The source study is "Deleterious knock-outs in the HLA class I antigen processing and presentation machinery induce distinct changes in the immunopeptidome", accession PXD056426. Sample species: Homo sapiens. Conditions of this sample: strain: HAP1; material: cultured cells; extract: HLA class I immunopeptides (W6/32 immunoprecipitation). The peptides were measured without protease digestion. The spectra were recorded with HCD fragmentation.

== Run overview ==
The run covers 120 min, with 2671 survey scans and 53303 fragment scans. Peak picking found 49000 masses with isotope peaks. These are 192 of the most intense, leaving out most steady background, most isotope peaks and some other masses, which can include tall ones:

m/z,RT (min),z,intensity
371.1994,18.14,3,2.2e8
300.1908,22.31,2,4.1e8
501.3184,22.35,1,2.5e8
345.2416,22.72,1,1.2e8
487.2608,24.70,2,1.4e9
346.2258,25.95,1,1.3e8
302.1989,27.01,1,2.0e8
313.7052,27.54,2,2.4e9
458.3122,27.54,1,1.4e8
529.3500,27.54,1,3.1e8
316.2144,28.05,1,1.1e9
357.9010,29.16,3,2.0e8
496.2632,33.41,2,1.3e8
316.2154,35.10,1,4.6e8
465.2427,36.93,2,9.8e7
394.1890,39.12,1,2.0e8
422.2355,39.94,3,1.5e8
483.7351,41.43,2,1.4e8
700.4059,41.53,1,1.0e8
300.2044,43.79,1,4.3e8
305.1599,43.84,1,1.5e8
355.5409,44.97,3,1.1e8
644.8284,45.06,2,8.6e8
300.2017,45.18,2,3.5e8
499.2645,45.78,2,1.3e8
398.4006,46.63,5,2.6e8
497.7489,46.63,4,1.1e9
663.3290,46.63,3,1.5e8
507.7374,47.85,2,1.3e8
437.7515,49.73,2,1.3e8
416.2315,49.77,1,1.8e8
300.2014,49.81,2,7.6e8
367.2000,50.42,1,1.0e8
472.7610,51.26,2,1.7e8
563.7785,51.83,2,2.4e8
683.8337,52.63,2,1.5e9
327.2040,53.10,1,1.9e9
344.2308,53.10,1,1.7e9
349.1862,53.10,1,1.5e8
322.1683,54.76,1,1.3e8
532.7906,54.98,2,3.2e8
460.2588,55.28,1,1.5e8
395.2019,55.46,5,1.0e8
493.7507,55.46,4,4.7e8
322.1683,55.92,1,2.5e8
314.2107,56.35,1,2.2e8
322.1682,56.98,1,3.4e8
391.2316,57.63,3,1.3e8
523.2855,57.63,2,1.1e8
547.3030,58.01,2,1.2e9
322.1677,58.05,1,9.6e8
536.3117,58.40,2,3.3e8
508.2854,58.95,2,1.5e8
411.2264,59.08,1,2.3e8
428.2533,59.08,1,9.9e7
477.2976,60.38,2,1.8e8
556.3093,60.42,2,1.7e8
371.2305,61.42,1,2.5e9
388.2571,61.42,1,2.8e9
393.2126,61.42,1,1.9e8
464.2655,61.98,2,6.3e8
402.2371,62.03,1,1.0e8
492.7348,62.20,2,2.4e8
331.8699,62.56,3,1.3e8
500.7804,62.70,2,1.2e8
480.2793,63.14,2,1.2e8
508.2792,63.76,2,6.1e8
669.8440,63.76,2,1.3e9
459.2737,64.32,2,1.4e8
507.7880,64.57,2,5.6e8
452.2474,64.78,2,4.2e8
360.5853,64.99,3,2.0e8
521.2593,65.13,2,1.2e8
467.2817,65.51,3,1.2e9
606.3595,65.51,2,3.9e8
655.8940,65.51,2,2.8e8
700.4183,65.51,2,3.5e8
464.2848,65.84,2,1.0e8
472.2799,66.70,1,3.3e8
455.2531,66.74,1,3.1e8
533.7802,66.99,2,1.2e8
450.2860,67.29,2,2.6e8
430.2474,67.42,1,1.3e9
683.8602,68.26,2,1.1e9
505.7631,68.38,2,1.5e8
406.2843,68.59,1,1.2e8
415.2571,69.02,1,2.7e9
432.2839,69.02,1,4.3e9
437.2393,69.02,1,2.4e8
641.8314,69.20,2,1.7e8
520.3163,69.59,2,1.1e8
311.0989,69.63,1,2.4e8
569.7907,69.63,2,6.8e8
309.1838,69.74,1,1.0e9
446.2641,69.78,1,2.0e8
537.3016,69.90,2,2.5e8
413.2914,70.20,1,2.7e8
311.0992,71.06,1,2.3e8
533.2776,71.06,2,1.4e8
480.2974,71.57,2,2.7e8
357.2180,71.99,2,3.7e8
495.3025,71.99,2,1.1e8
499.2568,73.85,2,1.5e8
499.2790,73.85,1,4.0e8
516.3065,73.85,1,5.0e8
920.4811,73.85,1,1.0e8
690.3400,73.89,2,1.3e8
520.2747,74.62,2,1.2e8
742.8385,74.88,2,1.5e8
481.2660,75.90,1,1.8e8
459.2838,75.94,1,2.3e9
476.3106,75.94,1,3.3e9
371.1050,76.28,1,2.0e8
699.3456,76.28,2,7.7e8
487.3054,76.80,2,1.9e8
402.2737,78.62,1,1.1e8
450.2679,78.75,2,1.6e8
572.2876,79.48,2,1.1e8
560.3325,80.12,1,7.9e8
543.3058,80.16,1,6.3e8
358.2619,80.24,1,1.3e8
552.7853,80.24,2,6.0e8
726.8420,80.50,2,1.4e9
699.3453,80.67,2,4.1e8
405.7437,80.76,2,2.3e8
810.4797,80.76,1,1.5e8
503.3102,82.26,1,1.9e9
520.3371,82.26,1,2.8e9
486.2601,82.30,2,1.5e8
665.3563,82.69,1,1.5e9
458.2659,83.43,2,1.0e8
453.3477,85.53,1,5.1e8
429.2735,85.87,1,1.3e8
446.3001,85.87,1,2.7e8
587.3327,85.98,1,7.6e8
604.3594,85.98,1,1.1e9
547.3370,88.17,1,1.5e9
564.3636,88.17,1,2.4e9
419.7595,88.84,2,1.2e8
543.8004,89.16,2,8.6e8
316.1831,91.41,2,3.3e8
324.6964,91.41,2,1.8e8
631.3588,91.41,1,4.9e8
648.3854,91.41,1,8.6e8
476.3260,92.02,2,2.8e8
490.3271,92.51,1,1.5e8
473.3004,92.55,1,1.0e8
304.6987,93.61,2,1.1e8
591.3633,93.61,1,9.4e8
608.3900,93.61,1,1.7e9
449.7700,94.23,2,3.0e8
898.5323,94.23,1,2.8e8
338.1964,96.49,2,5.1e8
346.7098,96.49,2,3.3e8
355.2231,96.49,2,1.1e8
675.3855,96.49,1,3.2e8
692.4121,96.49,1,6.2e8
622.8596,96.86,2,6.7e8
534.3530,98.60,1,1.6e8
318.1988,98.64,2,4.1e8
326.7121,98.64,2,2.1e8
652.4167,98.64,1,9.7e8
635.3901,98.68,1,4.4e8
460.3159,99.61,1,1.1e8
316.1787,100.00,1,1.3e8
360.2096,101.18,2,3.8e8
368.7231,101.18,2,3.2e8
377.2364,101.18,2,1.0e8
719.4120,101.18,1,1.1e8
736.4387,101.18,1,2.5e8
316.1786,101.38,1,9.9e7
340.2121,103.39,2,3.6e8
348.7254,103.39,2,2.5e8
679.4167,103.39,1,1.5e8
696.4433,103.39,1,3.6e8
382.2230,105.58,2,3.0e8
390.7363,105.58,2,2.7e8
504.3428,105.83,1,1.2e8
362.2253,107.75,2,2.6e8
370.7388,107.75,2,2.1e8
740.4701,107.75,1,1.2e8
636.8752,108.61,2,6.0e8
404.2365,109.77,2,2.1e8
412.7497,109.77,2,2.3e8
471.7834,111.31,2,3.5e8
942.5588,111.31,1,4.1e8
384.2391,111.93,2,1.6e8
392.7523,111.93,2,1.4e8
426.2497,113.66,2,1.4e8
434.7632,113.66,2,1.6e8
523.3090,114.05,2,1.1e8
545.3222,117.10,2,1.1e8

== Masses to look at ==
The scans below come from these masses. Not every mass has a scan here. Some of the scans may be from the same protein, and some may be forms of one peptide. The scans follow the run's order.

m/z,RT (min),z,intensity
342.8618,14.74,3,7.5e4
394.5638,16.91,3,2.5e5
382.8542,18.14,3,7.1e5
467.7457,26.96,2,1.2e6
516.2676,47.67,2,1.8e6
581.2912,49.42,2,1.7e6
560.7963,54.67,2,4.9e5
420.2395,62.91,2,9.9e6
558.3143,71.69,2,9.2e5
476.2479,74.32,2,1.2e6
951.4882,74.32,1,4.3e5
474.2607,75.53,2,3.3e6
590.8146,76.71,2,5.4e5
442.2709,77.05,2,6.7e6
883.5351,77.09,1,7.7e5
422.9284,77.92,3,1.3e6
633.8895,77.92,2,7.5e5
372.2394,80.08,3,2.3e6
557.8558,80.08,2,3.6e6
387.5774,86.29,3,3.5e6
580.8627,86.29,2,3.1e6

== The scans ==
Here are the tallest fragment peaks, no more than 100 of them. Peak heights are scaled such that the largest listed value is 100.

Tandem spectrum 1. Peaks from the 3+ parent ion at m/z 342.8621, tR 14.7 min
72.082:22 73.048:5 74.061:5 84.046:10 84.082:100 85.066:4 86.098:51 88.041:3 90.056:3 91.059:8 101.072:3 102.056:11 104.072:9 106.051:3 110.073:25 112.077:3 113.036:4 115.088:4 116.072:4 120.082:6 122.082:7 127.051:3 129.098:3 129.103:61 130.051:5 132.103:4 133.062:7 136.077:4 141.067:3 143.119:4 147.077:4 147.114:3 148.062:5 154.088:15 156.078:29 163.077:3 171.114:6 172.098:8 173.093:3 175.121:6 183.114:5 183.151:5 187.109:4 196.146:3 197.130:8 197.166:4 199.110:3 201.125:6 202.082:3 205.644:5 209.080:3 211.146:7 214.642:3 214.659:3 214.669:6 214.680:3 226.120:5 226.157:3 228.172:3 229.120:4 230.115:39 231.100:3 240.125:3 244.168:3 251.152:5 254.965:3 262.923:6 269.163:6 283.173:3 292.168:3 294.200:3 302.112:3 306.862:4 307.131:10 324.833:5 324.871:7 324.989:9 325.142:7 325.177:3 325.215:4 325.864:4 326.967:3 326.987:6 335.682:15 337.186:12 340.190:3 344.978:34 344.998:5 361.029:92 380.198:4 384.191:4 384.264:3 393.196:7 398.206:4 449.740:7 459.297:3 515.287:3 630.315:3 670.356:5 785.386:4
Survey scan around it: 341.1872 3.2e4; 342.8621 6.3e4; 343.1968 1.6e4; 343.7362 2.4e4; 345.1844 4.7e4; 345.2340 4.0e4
Fragment matches: 156.078 [y1 +H], 269.163 [y2 +L], 398.206 [y3 +E], 292.168 [y5++ +GK], 670.356 [y6 +S], 335.682 [y6++], 785.386 [y7 +D], 393.196 [y7++], 449.740 [y8++ +L], 251.152 [y2-H2O], 380.198 [y3-H2O], 384.191 [y7-H2O++], 340.190 [b3-NH3], 337.186 [parent-NH3+++], 84.046 [Imm-E-H2O], 84.082 [Imm-K-NH3], 86.098 [Imm-L/I], 88.041 [Imm-D], 102.056 [Imm-E], 110.073 [Imm-H]
Sequence: KLDSGKELH
Confidence in the match: 0.99
Alternative assignments: none found

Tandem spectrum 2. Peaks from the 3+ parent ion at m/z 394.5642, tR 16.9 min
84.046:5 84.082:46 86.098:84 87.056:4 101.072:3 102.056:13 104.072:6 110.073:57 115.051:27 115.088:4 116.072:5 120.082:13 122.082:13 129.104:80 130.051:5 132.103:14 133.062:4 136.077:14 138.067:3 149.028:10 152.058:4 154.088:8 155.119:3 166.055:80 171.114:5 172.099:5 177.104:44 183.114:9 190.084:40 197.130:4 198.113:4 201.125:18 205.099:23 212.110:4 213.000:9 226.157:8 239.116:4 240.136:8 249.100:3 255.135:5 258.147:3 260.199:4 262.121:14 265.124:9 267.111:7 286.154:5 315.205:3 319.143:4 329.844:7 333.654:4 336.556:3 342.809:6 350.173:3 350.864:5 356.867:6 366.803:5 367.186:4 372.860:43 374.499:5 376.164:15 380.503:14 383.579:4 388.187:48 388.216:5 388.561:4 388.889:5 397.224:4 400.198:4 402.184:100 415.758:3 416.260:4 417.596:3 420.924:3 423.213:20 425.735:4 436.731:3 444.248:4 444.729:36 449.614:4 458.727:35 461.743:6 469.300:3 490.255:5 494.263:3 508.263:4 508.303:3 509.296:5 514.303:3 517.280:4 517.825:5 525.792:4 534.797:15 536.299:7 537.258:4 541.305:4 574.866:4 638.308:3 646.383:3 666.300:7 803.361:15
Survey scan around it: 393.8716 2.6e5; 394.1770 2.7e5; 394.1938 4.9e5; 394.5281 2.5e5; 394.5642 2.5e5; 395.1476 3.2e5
Fragment matches: 132.103 [y1 +L], 260.199 [y2 +K], 646.383 [y5 +KEE], 286.154 [b2 +RE], 423.213 [b3 +H], 212.110 [b3++], 536.299 [b4 +L], 397.224 [b6++ +KE], 461.743 [b7++ +E], 525.792 [b8++ +K], 388.216 [b6-H2O++], 517.280 [b8-NH3++], 508.303 [a4], 388.561 [parent-H2O+++], 388.889 [parent-NH3+++], 84.046 [Imm-E-H2O], 84.082 [Imm-K-NH3], 86.098 [Imm-L/I], 102.056 [Imm-E], 110.073 [Imm-H]
Sequence: REHLKEEKL
Confidence in the match: 0.99
Alternative assignments: none found

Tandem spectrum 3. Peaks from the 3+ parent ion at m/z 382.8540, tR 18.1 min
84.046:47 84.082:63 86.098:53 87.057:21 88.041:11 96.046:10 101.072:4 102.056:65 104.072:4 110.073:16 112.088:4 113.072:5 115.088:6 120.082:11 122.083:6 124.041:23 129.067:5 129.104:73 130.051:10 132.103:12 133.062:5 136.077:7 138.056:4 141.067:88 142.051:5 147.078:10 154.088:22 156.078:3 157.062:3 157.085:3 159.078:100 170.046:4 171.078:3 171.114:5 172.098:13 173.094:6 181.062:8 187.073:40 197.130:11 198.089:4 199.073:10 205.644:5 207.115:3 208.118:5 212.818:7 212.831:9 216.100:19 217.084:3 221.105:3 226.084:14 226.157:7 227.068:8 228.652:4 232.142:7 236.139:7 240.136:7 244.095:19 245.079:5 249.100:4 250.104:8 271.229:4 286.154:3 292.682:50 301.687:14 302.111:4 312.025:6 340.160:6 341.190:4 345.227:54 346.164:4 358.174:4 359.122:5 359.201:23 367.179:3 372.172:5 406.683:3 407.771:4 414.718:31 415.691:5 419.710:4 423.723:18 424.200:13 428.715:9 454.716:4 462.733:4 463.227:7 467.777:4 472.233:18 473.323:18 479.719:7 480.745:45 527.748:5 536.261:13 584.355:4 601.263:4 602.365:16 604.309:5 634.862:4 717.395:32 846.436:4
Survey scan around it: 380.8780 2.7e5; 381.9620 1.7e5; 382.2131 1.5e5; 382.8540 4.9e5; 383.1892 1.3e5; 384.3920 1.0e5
Fragment matches: 132.103 [y1 +L], 345.227 [y3 +GR], 473.323 [y4 +K], 602.365 [y5 +E], 301.687 [y5++], 717.395 [y6 +D], 359.201 [y6++], 846.436 [y7 +E], 423.723 [y7++], 480.745 [y8++ +N], 187.073 [b2 +GE], 228.652 [y4-NH3++], 584.355 [y5-H2O], 292.682 [y5-H2O++], 414.718 [y7-H2O++], 472.233 [y8-NH3++], 536.261 [y9-H2O++], 159.078 [a2], 359.122 [internal NED], 84.046 [Imm-E-H2O], 84.082 [Imm-K-NH3], 86.098 [Imm-L/I], 87.057 [Imm-N], 88.041 [Imm-D], 102.056 [Imm-E], 112.088 [Imm-R-NH3]
Sequence: GENEDEKGRL
Confidence in the match: 0.99
Alternative assignments: none found

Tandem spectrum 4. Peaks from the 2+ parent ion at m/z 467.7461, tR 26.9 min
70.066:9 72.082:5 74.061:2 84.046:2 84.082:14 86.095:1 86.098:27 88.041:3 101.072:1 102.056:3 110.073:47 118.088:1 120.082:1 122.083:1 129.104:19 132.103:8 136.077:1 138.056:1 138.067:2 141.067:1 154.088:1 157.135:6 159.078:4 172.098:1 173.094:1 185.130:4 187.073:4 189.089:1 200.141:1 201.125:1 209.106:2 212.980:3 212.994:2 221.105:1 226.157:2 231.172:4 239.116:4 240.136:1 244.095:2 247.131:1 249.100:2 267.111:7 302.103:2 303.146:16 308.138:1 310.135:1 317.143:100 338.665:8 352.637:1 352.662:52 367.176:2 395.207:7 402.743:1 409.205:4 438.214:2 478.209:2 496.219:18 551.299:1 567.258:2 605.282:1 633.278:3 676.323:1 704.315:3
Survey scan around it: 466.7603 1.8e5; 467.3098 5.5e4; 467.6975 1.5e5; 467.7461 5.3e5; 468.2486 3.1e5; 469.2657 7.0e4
Fragment matches: 118.088 [y1 +V], 231.172 [y2 +I], 267.111 [b2 +HE], 496.219 [b5 +SAA], 633.278 [b6 +H], 317.143 [b6++], 704.315 [b7 +A], 352.662 [b7++], 409.205 [b8++ +I], 249.100 [b2-H2O], 478.209 [b5-H2O], 308.138 [b6-H2O++], 239.116 [a2], 605.282 [a6], 676.323 [a7], 141.067 [internal SA-H2O], 157.135 [internal AI-CO], 159.078 [internal SA], 185.130 [internal AI], 209.106 [internal AH], 367.176 [internal SAAH], 72.082 [Imm-V], 84.046 [Imm-E-H2O], 86.098 [Imm-L/I], 102.056 [Imm-E], 110.073 [Imm-H]
Sequence: HESAAHAIV
Confidence in the match: 0.98
Alternative assignments: none found

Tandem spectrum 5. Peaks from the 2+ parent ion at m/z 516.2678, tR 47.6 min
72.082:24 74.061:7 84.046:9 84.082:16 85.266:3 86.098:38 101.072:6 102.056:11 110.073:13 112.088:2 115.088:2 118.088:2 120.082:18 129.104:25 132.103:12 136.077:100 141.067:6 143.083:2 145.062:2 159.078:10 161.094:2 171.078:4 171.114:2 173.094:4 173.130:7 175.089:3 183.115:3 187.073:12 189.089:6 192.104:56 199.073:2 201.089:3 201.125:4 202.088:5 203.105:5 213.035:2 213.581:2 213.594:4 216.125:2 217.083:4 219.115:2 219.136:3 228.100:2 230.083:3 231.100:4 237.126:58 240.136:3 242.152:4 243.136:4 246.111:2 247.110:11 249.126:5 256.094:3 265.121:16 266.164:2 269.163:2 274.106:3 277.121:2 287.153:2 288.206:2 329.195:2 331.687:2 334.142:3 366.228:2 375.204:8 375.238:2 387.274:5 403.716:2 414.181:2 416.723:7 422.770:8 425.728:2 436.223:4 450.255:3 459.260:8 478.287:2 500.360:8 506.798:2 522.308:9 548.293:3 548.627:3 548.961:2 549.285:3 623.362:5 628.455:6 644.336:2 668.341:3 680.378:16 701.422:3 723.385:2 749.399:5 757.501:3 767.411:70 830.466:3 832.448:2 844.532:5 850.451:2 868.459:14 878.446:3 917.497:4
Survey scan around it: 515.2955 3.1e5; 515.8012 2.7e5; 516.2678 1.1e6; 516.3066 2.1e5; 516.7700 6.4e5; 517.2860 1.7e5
Fragment matches: 118.088 [y1 +V], 219.136 [y2 +T], 375.238 [y3 +R], 522.308 [y4 +F], 623.362 [y5 +T], 680.378 [y6 +G], 767.411 [y7 +S], 868.459 [y8 +T], 265.121 [b2 +YT], 201.125 [y2-H2O], 331.687 [y6-H2O++], 749.399 [y7-H2O], 375.204 [y7-H2O++], 850.451 [y8-H2O], 425.728 [y8-H2O++], 247.110 [b2-H2O], 334.142 [b3-H2O], 237.126 [a2], 141.067 [internal GT-H2O], 145.062 [internal SG], 159.078 [internal GT], 161.094 [internal TS-CO], 171.078 [internal TS-H2O], 189.089 [internal TS], 228.100 [internal TSG-H2O], 246.111 [internal TSG], 249.126 [internal TF], 72.082 [Imm-V], 74.061 [Imm-T], 112.088 [Imm-R-NH3], 120.082 [Imm-F], 136.077 [Imm-Y]
Sequence: YTSGTFRTV
Confidence in the match: 0.99
Alternative assignments: none found
Likely also present: GESEKLVRL (2+), giving 132.103 [y1], 187.073 [b2], 274.106 [b3], 288.206 [y2], 387.274 [y3], 500.360 [y4], 628.455 [y5], 644.336 [b6], 757.501 [y6], 844.532 [y7]

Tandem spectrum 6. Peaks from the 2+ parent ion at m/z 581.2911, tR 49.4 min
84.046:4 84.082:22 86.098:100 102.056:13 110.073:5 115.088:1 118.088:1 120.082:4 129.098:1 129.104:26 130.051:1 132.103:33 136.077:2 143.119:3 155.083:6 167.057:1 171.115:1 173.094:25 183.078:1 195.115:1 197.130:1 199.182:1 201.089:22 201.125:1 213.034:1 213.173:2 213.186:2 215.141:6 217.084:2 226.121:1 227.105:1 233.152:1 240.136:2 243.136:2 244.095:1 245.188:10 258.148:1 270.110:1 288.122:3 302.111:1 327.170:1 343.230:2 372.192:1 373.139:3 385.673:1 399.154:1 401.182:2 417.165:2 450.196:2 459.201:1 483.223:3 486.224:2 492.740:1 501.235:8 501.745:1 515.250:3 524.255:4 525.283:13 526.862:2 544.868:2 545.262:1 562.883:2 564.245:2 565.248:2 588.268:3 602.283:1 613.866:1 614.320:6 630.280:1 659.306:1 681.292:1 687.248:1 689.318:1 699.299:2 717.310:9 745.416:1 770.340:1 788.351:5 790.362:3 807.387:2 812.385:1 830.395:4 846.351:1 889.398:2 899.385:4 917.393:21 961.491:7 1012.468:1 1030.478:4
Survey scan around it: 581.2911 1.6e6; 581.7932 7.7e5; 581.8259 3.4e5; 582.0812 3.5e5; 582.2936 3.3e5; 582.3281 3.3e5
Fragment matches: 132.103 [y1 +L], 245.188 [y2 +L], 745.416 [y7], 961.491 [y9 +SE], 201.089 [b2 +AE], 288.122 [b3 +S], 417.165 [b4 +E], 545.262 [b5 +K], 602.283 [b6 +G], 659.306 [b7 +G], 788.351 [b8 +E], 917.393 [b9 +E], 459.201 [b9++], 1030.478 [b10 +L], 183.078 [b2-H2O], 270.110 [b3-H2O], 399.154 [b4-H2O], 770.340 [b8-H2O], 385.673 [b8-H2O++], 899.385 [b9-H2O], 450.196 [b9-H2O++], 1012.468 [b10-H2O], 173.094 [a2], 889.398 [a9], 215.141 [internal EL-CO], 217.084 [internal ES], 240.136 [internal EK-H2O], 243.136 [internal EL], 244.095 [internal GGE], 258.148 [internal EK], 372.192 [internal EKGG], 373.139 [internal GGEE], 84.046 [Imm-E-H2O], 84.082 [Imm-K-NH3], 86.098 [Imm-L/I], 102.056 [Imm-E]
Sequence: AESEKGGEELL
Confidence in the match: 0.99
Alternative assignments: none found

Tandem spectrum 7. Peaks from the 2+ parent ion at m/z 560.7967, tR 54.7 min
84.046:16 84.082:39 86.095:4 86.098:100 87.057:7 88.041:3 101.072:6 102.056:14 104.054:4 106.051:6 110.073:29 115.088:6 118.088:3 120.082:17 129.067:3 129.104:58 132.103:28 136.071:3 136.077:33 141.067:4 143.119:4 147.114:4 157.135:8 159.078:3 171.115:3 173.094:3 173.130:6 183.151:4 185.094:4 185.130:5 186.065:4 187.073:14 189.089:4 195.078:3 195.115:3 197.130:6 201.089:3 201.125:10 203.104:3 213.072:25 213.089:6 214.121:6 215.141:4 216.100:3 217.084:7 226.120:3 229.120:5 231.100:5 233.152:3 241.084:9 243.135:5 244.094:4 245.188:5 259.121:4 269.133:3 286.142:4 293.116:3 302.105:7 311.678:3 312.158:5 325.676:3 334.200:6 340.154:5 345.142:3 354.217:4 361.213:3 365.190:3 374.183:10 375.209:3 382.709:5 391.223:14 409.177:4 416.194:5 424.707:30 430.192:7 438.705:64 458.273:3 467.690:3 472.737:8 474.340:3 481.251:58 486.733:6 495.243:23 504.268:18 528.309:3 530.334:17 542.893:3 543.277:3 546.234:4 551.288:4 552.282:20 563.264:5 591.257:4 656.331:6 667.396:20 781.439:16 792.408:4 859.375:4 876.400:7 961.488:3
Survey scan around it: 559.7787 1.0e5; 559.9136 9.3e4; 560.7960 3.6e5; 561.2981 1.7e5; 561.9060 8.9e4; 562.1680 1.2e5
Fragment matches: 132.103 [y1 +L], 245.188 [y2 +I], 530.334 [y4 +RE], 667.396 [y5 +H], 334.200 [y5++], 781.439 [y6 +N], 391.223 [y6++], 241.084 [b2 +(pyro)-QE], 340.154 [b3 +V], 591.257 [b5 +NH], 374.183 [b6++ +R], 876.400 [b7 +E], 438.705 [b7++], 495.243 [b8++ +I], 382.709 [y6-NH3++], 859.375 [b7-NH3], 430.192 [b7-NH3++], 486.733 [b8-NH3++], 84.046 [a1], 213.089 [a2], 312.158 [a3], 563.264 [a5], 552.282 [parent-NH3++], 201.125 [internal EV-CO], 214.121 [internal VN], 215.141 [internal EI-CO], 229.120 [internal EV], 243.135 [internal EI], 86.098 [Imm-L/I], 87.057 [Imm-N], 101.072 [Imm-Q], 102.056 [Imm-E], 110.073 [Imm-H]
Sequence: (pyro)-QEVNHREIL
Confidence in the match: 0.99
Alternative assignments: none found

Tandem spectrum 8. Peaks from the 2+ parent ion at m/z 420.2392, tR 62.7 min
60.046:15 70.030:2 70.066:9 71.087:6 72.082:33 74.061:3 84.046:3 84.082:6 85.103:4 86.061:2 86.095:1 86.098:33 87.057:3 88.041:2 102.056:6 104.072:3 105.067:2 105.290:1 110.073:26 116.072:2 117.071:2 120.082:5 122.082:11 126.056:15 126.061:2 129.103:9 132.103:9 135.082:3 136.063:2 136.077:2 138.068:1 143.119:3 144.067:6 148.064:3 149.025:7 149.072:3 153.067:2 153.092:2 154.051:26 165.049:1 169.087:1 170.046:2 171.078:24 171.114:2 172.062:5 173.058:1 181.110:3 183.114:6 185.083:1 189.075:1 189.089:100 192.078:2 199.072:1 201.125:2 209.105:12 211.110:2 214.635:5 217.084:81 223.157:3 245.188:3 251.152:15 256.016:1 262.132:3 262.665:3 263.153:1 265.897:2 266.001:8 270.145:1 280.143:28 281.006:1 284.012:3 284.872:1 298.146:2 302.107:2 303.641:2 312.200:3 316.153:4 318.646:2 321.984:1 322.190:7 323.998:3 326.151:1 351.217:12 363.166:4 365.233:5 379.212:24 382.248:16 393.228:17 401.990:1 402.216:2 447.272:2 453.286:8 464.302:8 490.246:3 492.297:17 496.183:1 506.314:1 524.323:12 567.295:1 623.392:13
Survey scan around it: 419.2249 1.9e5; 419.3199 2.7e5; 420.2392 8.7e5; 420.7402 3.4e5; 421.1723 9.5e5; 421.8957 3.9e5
Fragment matches: 132.103 [y1 +L], 245.188 [y2 +L], 382.248 [y3 +H], 453.286 [y4 +A], 524.323 [y5 +A], 262.665 [y5++], 623.392 [y6 +V], 312.200 [y6++], 217.084 [b2 +SE], 316.153 [b3 +V], 298.146 [b6++ +AAH], 199.072 [b2-H2O], 60.046 [a1], 189.089 [a2], 143.119 [internal VA-CO], 171.114 [internal VA], 181.110 [internal AH-CO], 209.105 [internal AH], 223.157 [internal HL-CO], 251.152 [internal HL], 280.143 [internal AAH], 322.190 [internal AHL], 379.212 [internal VAAH], 393.228 [internal AAHL], 72.082 [Imm-V], 84.046 [Imm-E-H2O], 86.098 [Imm-L/I], 102.056 [Imm-E], 110.073 [Imm-H]
Sequence: SEVAAHLL
Confidence in the match: 0.90
Alternative assignments: none found

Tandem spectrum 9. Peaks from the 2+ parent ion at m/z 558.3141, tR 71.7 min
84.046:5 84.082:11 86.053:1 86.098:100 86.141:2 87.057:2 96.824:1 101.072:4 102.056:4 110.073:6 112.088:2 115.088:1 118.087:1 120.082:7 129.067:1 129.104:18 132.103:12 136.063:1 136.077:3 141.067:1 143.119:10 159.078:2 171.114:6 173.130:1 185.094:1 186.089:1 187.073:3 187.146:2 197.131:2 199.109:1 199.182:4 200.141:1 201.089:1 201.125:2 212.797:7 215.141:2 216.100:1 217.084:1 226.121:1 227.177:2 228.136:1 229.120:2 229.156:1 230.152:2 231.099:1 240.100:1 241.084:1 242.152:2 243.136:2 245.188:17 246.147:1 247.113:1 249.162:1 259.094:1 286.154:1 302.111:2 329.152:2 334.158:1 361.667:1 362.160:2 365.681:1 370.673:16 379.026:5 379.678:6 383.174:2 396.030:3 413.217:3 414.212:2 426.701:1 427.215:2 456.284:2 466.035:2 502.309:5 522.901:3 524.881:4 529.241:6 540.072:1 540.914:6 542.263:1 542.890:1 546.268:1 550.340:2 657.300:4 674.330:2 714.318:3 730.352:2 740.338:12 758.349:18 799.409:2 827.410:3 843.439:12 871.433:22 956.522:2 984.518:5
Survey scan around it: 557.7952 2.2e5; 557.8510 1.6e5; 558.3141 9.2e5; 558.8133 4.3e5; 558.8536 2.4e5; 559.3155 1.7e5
Fragment matches: 132.103 [y1 +L], 245.188 [y2 +L], 286.154 [b2 +RE], 414.212 [b3 +Q], 529.241 [b4 +D], 657.300 [b5 +Q], 329.152 [b5++], 758.349 [b6 +T], 379.678 [b6++], 871.433 [b7 +L], 984.518 [b8 +L], 227.177 [y2-H2O], 740.338 [b6-H2O], 370.673 [b6-H2O++], 427.215 [b7-H2O++], 730.352 [a6], 843.439 [a7], 956.522 [a8], 187.146 [internal TL-CO], 197.131 [internal TL-H2O], 215.141 [internal TL], 456.284 [internal QTLL], 84.046 [Imm-E-H2O], 86.098 [Imm-L/I], 101.072 [Imm-Q], 102.056 [Imm-E], 112.088 [Imm-R-NH3]
Sequence: REQDQTLLL
Confidence in the match: 0.99
Alternative assignments: none found

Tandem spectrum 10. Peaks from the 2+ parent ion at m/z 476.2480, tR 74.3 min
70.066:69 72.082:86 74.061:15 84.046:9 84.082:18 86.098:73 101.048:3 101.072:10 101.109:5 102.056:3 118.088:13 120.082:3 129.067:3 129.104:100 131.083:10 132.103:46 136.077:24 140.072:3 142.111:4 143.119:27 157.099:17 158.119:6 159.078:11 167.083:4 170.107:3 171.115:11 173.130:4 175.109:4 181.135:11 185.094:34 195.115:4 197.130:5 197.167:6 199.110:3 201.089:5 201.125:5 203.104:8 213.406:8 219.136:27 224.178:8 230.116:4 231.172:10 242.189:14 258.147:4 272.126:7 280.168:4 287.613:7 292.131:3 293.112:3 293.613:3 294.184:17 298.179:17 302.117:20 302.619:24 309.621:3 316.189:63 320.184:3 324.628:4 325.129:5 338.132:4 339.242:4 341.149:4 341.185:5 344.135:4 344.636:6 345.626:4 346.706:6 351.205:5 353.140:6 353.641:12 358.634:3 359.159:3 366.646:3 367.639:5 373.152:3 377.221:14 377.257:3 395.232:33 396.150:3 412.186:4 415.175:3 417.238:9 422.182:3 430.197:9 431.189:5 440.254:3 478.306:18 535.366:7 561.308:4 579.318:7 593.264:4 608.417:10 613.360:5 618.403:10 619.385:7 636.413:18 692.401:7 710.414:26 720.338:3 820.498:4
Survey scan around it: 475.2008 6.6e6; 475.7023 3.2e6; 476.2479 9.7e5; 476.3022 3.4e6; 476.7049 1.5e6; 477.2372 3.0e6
Fragment matches: 132.103 [y1 +L], 231.172 [y2 +V], 159.078 [b2 +SA], 230.116 [b3 +A], 359.159 [b4 +E], 430.197 [b5 +A], 593.264 [b6 +Y], 341.149 [b4-H2O], 412.186 [b5-H2O], 131.083 [a2], 272.126 [internal AAE], 72.082 [Imm-V], 84.046 [Imm-E-H2O], 86.098 [Imm-L/I], 101.072 [Imm-Q], 102.056 [Imm-E], 136.077 [Imm-Y]
Sequence: SAAEAYQVL
Confidence in the match: 0.99
Alternative assignments: none found
Likely also present: KIPPVTPSI (2+), giving 219.136 [y2], 242.189 [b2], 316.189 [y3], 339.242 [b3], 417.238 [y4], 535.366 [b5], 613.360 [y6], 636.413 [b6], 710.414 [y7], 820.498 [b8]

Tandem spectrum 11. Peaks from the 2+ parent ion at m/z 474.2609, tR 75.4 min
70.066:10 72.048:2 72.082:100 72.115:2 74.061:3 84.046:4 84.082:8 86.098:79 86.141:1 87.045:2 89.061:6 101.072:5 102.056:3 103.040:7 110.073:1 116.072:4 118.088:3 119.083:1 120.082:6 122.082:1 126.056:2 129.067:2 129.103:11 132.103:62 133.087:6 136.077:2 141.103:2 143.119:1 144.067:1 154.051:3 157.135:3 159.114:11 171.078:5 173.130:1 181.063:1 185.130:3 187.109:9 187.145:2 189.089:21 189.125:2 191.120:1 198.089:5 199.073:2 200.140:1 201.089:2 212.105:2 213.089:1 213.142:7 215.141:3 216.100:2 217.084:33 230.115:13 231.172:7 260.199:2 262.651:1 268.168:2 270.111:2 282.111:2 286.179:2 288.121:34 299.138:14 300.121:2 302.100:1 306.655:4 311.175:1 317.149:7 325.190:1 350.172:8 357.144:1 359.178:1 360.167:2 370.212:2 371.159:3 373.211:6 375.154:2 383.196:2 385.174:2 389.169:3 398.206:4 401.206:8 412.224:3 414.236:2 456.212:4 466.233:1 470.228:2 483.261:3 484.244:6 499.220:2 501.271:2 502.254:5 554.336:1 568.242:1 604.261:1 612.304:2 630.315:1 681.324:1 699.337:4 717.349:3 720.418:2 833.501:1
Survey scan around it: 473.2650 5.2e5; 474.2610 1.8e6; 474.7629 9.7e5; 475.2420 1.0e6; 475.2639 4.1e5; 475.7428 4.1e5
Fragment matches: 132.103 [y1 +L], 231.172 [y2 +V], 217.084 [b2 +SE], 288.121 [b3 +A], 401.206 [b4 +I], 502.254 [b5 +T], 630.315 [b6 +Q], 717.349 [b7 +S], 199.073 [b2-H2O], 270.111 [b3-H2O], 383.196 [b4-H2O], 484.244 [b5-H2O], 612.304 [b6-H2O], 699.337 [b7-H2O], 189.089 [a2], 373.211 [a4], 157.135 [internal AI-CO], 159.114 [internal SV-CO], 185.130 [internal AI], 187.109 [internal SV], 187.145 [internal IT-CO], 198.089 [internal QS-H2O], 201.089 [internal EA], 212.105 [internal TQ-H2O], 215.141 [internal IT], 216.100 [internal QS], 230.115 [internal TQ], 268.168 [internal AIT-H2O], 286.179 [internal AIT], 299.138 [internal TQS-H2O], 317.149 [internal TQS], 414.236 [internal AITQ], 72.082 [Imm-V], 74.061 [Imm-T], 84.046 [Imm-E-H2O], 86.098 [Imm-L/I], 101.072 [Imm-Q], 102.056 [Imm-E]
Sequence: SEAITQSVL
Confidence in the match: 0.99
Alternative assignments: none found

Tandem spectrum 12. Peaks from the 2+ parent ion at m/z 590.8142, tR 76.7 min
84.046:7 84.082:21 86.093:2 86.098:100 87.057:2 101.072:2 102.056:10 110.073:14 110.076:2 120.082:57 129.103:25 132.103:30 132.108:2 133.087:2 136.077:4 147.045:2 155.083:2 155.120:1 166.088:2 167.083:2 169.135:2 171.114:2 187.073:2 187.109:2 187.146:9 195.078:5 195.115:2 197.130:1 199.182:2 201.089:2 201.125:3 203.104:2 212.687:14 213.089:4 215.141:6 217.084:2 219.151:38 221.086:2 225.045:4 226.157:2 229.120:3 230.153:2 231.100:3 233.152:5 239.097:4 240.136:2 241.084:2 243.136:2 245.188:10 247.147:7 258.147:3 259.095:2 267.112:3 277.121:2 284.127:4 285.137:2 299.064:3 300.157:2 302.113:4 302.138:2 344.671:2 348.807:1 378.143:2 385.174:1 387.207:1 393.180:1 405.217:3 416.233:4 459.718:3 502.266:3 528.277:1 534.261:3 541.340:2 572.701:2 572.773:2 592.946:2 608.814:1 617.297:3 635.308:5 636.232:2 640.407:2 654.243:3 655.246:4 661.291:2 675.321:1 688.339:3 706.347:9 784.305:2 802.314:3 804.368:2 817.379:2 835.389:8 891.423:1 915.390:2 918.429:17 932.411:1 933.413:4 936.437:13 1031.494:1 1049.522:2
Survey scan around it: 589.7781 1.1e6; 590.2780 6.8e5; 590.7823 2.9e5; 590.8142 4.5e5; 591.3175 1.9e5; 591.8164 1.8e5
Fragment matches: 132.103 [y1 +L], 245.188 [y2 +L], 258.147 [b2 +KE], 405.217 [b3 +F], 534.261 [b4 +E], 635.308 [b5 +T], 706.347 [b6 +A], 835.389 [b7 +E], 936.437 [b8 +T], 1049.522 [b9 +L], 240.136 [b2-H2O], 387.207 [b3-H2O], 617.297 [b5-H2O], 688.339 [b6-H2O], 344.671 [b6-H2O++], 817.379 [b7-H2O], 918.429 [b8-H2O], 459.718 [b8-H2O++], 230.153 [a2], 187.146 [internal TL-CO], 197.130 [internal TL-H2O], 201.089 [internal AE], 203.104 [internal ET-CO], 213.089 [internal ET-H2O], 215.141 [internal TL], 231.100 [internal ET], 277.121 [internal EF], 284.127 [internal ETA-H2O], 302.138 [internal ETA], 84.046 [Imm-E-H2O], 84.082 [Imm-K-NH3], 86.098 [Imm-L/I], 102.056 [Imm-E], 120.082 [Imm-F]
Sequence: KEFETAETLL
Confidence in the match: 0.99
Alternative assignments: none found

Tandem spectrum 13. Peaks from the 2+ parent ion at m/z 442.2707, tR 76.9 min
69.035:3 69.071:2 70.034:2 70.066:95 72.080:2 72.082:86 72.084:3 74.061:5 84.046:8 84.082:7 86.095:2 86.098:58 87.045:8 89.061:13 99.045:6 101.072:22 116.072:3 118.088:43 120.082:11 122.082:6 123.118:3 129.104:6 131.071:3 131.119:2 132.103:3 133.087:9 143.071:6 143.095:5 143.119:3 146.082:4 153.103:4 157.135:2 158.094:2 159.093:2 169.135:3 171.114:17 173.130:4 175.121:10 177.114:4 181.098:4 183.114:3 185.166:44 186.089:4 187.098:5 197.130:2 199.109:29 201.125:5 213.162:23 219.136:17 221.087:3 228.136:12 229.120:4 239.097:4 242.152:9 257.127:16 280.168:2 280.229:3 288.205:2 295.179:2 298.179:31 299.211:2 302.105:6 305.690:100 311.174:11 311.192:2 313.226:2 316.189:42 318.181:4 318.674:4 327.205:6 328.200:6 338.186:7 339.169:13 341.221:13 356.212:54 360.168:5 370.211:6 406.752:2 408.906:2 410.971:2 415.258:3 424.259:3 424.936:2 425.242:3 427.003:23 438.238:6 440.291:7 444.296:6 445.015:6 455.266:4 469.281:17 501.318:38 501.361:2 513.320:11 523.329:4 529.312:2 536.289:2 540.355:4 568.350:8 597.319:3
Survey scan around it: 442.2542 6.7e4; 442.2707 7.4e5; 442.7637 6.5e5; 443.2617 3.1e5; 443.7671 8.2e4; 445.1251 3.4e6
Fragment matches: 118.088 [y1 +V], 219.136 [y2 +T], 316.189 [y3 +P], 415.258 [y4 +V], 213.162 [b2 +VL], 341.221 [b3 +Q], 469.281 [b5 +GA], 568.350 [b6 +V], 201.125 [y2-H2O], 298.179 [y3-H2O], 185.166 [a2], 313.226 [a3], 540.355 [a6], 228.136 [internal GAV], 257.127 [internal QGA], 370.211 [internal LQGA], 70.066 [Imm-P], 72.080 [Imm-V], 74.061 [Imm-T], 84.046 [Imm-Q-NH3], 86.098 [Imm-L/I], 101.072 [Imm-Q]
Sequence: VLQGAVPTV
Confidence in the match: 0.90
Alternative assignments: none found

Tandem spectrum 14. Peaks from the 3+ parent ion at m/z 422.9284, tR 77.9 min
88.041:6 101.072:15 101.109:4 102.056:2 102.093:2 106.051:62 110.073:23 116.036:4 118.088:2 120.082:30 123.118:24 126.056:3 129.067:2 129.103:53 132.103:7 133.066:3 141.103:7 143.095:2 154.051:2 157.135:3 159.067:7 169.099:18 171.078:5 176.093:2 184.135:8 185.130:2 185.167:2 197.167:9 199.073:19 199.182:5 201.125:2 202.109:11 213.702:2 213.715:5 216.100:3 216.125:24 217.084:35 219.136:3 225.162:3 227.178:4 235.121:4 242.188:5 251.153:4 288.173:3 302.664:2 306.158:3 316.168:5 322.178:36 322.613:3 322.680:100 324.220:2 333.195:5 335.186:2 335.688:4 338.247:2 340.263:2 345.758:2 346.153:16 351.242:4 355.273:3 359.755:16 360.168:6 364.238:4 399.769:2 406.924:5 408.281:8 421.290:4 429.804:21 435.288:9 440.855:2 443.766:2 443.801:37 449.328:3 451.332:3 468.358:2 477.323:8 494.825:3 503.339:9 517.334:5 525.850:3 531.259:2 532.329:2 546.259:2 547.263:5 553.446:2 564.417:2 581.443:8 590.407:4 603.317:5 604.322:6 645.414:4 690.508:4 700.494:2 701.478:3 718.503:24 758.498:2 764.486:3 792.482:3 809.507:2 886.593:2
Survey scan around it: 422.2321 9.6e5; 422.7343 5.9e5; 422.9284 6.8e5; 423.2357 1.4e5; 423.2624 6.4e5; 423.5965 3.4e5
Fragment matches: 106.051 [y1 +S], 242.188 [b2 +KL], 355.273 [b3 +L], 468.358 [b4 +L], 581.443 [b5 +L], 718.503 [b6 +H], 359.755 [b6++], 408.281 [b7++ +P], 886.593 [b8 +A], 443.801 [b8++], 517.334 [b9++ +F], 88.041 [y1-H2O], 216.100 [y2-H2O], 217.084 [y2-NH3], 531.259 [y5-H2O], 225.162 [b2-NH3], 338.247 [b3-NH3], 451.332 [b4-NH3], 564.417 [b5-NH3], 700.494 [b6-H2O], 701.478 [b6-NH3], 351.242 [b6-NH3++], 399.769 [b7-NH3++], 435.288 [b8-NH3++], 101.109 [a1], 553.446 [a5], 690.508 [a6], 306.158 [internal HPA], 316.168 [internal PAF], 340.263 [internal LLL], 364.238 [internal LLH], 477.323 [internal LLLH], 101.072 [Imm-Q], 110.073 [Imm-H], 120.082 [Imm-F]
Sequence: KLLLLHPAFQS
Confidence in the match: 0.99
Alternative assignments: none found

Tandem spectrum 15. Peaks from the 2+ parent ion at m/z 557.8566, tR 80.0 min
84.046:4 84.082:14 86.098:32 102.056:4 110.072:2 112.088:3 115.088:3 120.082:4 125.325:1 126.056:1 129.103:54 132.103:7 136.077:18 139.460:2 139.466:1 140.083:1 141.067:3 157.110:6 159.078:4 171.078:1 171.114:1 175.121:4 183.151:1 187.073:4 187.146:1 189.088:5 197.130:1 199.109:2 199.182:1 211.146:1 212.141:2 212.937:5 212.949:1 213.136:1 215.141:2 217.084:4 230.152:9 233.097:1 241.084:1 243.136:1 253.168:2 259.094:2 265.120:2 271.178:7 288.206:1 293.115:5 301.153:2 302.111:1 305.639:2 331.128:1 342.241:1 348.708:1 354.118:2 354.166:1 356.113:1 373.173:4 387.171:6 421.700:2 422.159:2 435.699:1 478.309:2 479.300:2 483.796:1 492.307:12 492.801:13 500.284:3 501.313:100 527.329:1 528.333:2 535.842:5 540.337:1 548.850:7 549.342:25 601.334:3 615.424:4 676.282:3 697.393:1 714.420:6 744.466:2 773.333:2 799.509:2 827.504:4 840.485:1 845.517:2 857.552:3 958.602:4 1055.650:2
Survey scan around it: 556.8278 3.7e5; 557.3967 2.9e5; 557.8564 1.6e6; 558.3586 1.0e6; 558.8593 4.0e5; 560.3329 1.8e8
Fragment matches: 132.103 [y1 +L], 288.206 [y2 +R], 615.424 [y5 +TLI], 744.466 [y6 +E], 857.552 [y7 +L], 958.602 [y8 +T], 500.284 [b4], 601.334 [b5 +T], 714.420 [b6 +L], 827.504 [b7 +I], 492.307 [b8++ +R], 271.178 [y2-NH3], 697.393 [b6-NH3], 348.708 [b6-H2O++], 483.796 [b8-NH3++], 799.509 [a7], 548.850 [parent-H2O++], 549.342 [parent-NH3++], 84.046 [Imm-E-H2O], 86.098 [Imm-L/I], 102.056 [Imm-E], 112.088 [Imm-R-NH3], 492.801 [b8++ isotope]
Sequence: RTLETLIRL
Confidence in the match: 0.99
Alternative assignments: none found

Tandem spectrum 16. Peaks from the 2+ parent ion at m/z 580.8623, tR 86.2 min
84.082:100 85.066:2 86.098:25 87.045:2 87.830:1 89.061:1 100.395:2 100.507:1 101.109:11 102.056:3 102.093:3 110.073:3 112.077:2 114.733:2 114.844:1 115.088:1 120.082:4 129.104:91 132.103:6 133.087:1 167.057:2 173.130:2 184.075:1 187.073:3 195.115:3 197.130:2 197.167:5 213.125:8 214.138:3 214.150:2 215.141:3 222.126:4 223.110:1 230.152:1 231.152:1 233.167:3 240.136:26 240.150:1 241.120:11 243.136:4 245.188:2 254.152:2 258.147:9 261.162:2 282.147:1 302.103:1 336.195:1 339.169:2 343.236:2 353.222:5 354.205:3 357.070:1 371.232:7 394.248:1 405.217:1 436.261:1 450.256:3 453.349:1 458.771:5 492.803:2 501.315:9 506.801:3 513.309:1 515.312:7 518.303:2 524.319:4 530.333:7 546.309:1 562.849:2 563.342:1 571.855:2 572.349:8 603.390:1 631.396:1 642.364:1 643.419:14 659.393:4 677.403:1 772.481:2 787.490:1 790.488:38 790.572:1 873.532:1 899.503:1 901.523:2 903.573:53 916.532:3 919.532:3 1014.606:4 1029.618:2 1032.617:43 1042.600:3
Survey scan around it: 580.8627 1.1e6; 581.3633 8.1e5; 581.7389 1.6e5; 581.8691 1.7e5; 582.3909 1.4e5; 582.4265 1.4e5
Fragment matches: 132.103 [y1 +I], 245.188 [y2 +L], 530.333 [y4 +RE], 643.419 [y5 +L], 790.488 [y6 +F], 903.573 [y7 +I], 1032.617 [y8 +E], 258.147 [b2 +KE], 371.232 [b3 +I], 518.303 [b4 +F], 787.490 [b6 +LR], 394.248 [b6++], 916.532 [b7 +E], 458.771 [b7++], 1029.618 [b8 +L], 515.312 [b8++], 513.309 [y4-NH3], 772.481 [y6-H2O], 1014.606 [y8-H2O], 240.136 [b2-H2O], 241.120 [b2-NH3], 353.222 [b3-H2O], 354.205 [b3-NH3], 899.503 [b7-NH3], 450.256 [b7-NH3++], 506.801 [b8-NH3++], 101.109 [a1], 230.152 [a2], 343.236 [a3], 571.855 [parent-H2O++], 572.349 [parent-NH3++], 215.141 [internal EI-CO], 233.167 [internal IF-CO], 243.136 [internal EI], 261.162 [internal IF], 546.309 [internal FLRE], 84.082 [Imm-K-NH3], 86.098 [Imm-L/I], 102.056 [Imm-E], 120.082 [Imm-F]
Sequence: KEIFLRELI
Confidence in the match: 0.99
Alternative assignments: none found

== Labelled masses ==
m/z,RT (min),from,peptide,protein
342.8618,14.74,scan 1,KLDSGKELH,HSP90AA1 (or a close relative)
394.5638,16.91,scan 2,REHLKEEKL,CSRNP2
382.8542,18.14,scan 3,GENEDEKGRL,TTI2
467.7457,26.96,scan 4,HESAAHAIV,TIAL1 (or a close relative)
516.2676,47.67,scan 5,YTSGTFRTV,MCM3
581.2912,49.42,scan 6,AESEKGGEELL,EIF4G1
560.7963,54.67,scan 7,(pyro)-QEVNHREIL,CSRNP2
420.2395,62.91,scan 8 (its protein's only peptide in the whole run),SEVAAHLL,STK36 (rests on one peptide)
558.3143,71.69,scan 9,REQDQTLLL,CLASP1
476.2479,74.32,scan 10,SAAEAYQVL,KIF15
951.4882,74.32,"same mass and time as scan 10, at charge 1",SAAEAYQVL,KIF15
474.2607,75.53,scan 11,SEAITQSVL,URB1
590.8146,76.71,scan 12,KEFETAETLL,POLR2D
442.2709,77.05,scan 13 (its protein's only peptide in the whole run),VLQGAVPTV,ZMYM4 (rests on one peptide)
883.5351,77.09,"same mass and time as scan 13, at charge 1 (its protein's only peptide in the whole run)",VLQGAVPTV,ZMYM4 (rests on one peptide)
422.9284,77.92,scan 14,KLLLLHPAFQS,SLC39A14
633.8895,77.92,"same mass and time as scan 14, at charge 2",KLLLLHPAFQS,SLC39A14
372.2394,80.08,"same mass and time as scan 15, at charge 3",RTLETLIRL,MCM3
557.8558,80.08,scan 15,RTLETLIRL,MCM3
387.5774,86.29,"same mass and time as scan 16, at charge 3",KEIFLRELI,HSP90AA1 (or a close relative)
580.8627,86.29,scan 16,KEIFLRELI,HSP90AA1 (or a close relative)

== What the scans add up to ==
- Scans 1 and 16: 2 peptides of Heat shock protein HSP 90-alpha (HSP90AA1, P07900). These scans cover residues 41-49 and 69-77 of its 732 residues. Each could also come from a close relative.
- Scans 2 and 7: 2 peptides of Cysteine/serine-rich nuclear protein 2 (CSRNP2, Q9H175). These scans cover residues 114-131 of its 543 residues.
- Scans 5 and 15: 2 peptides of DNA replication licensing factor MCM3 (MCM3, P25205). These scans cover residues 251-259 and 616-624 of its 808 residues.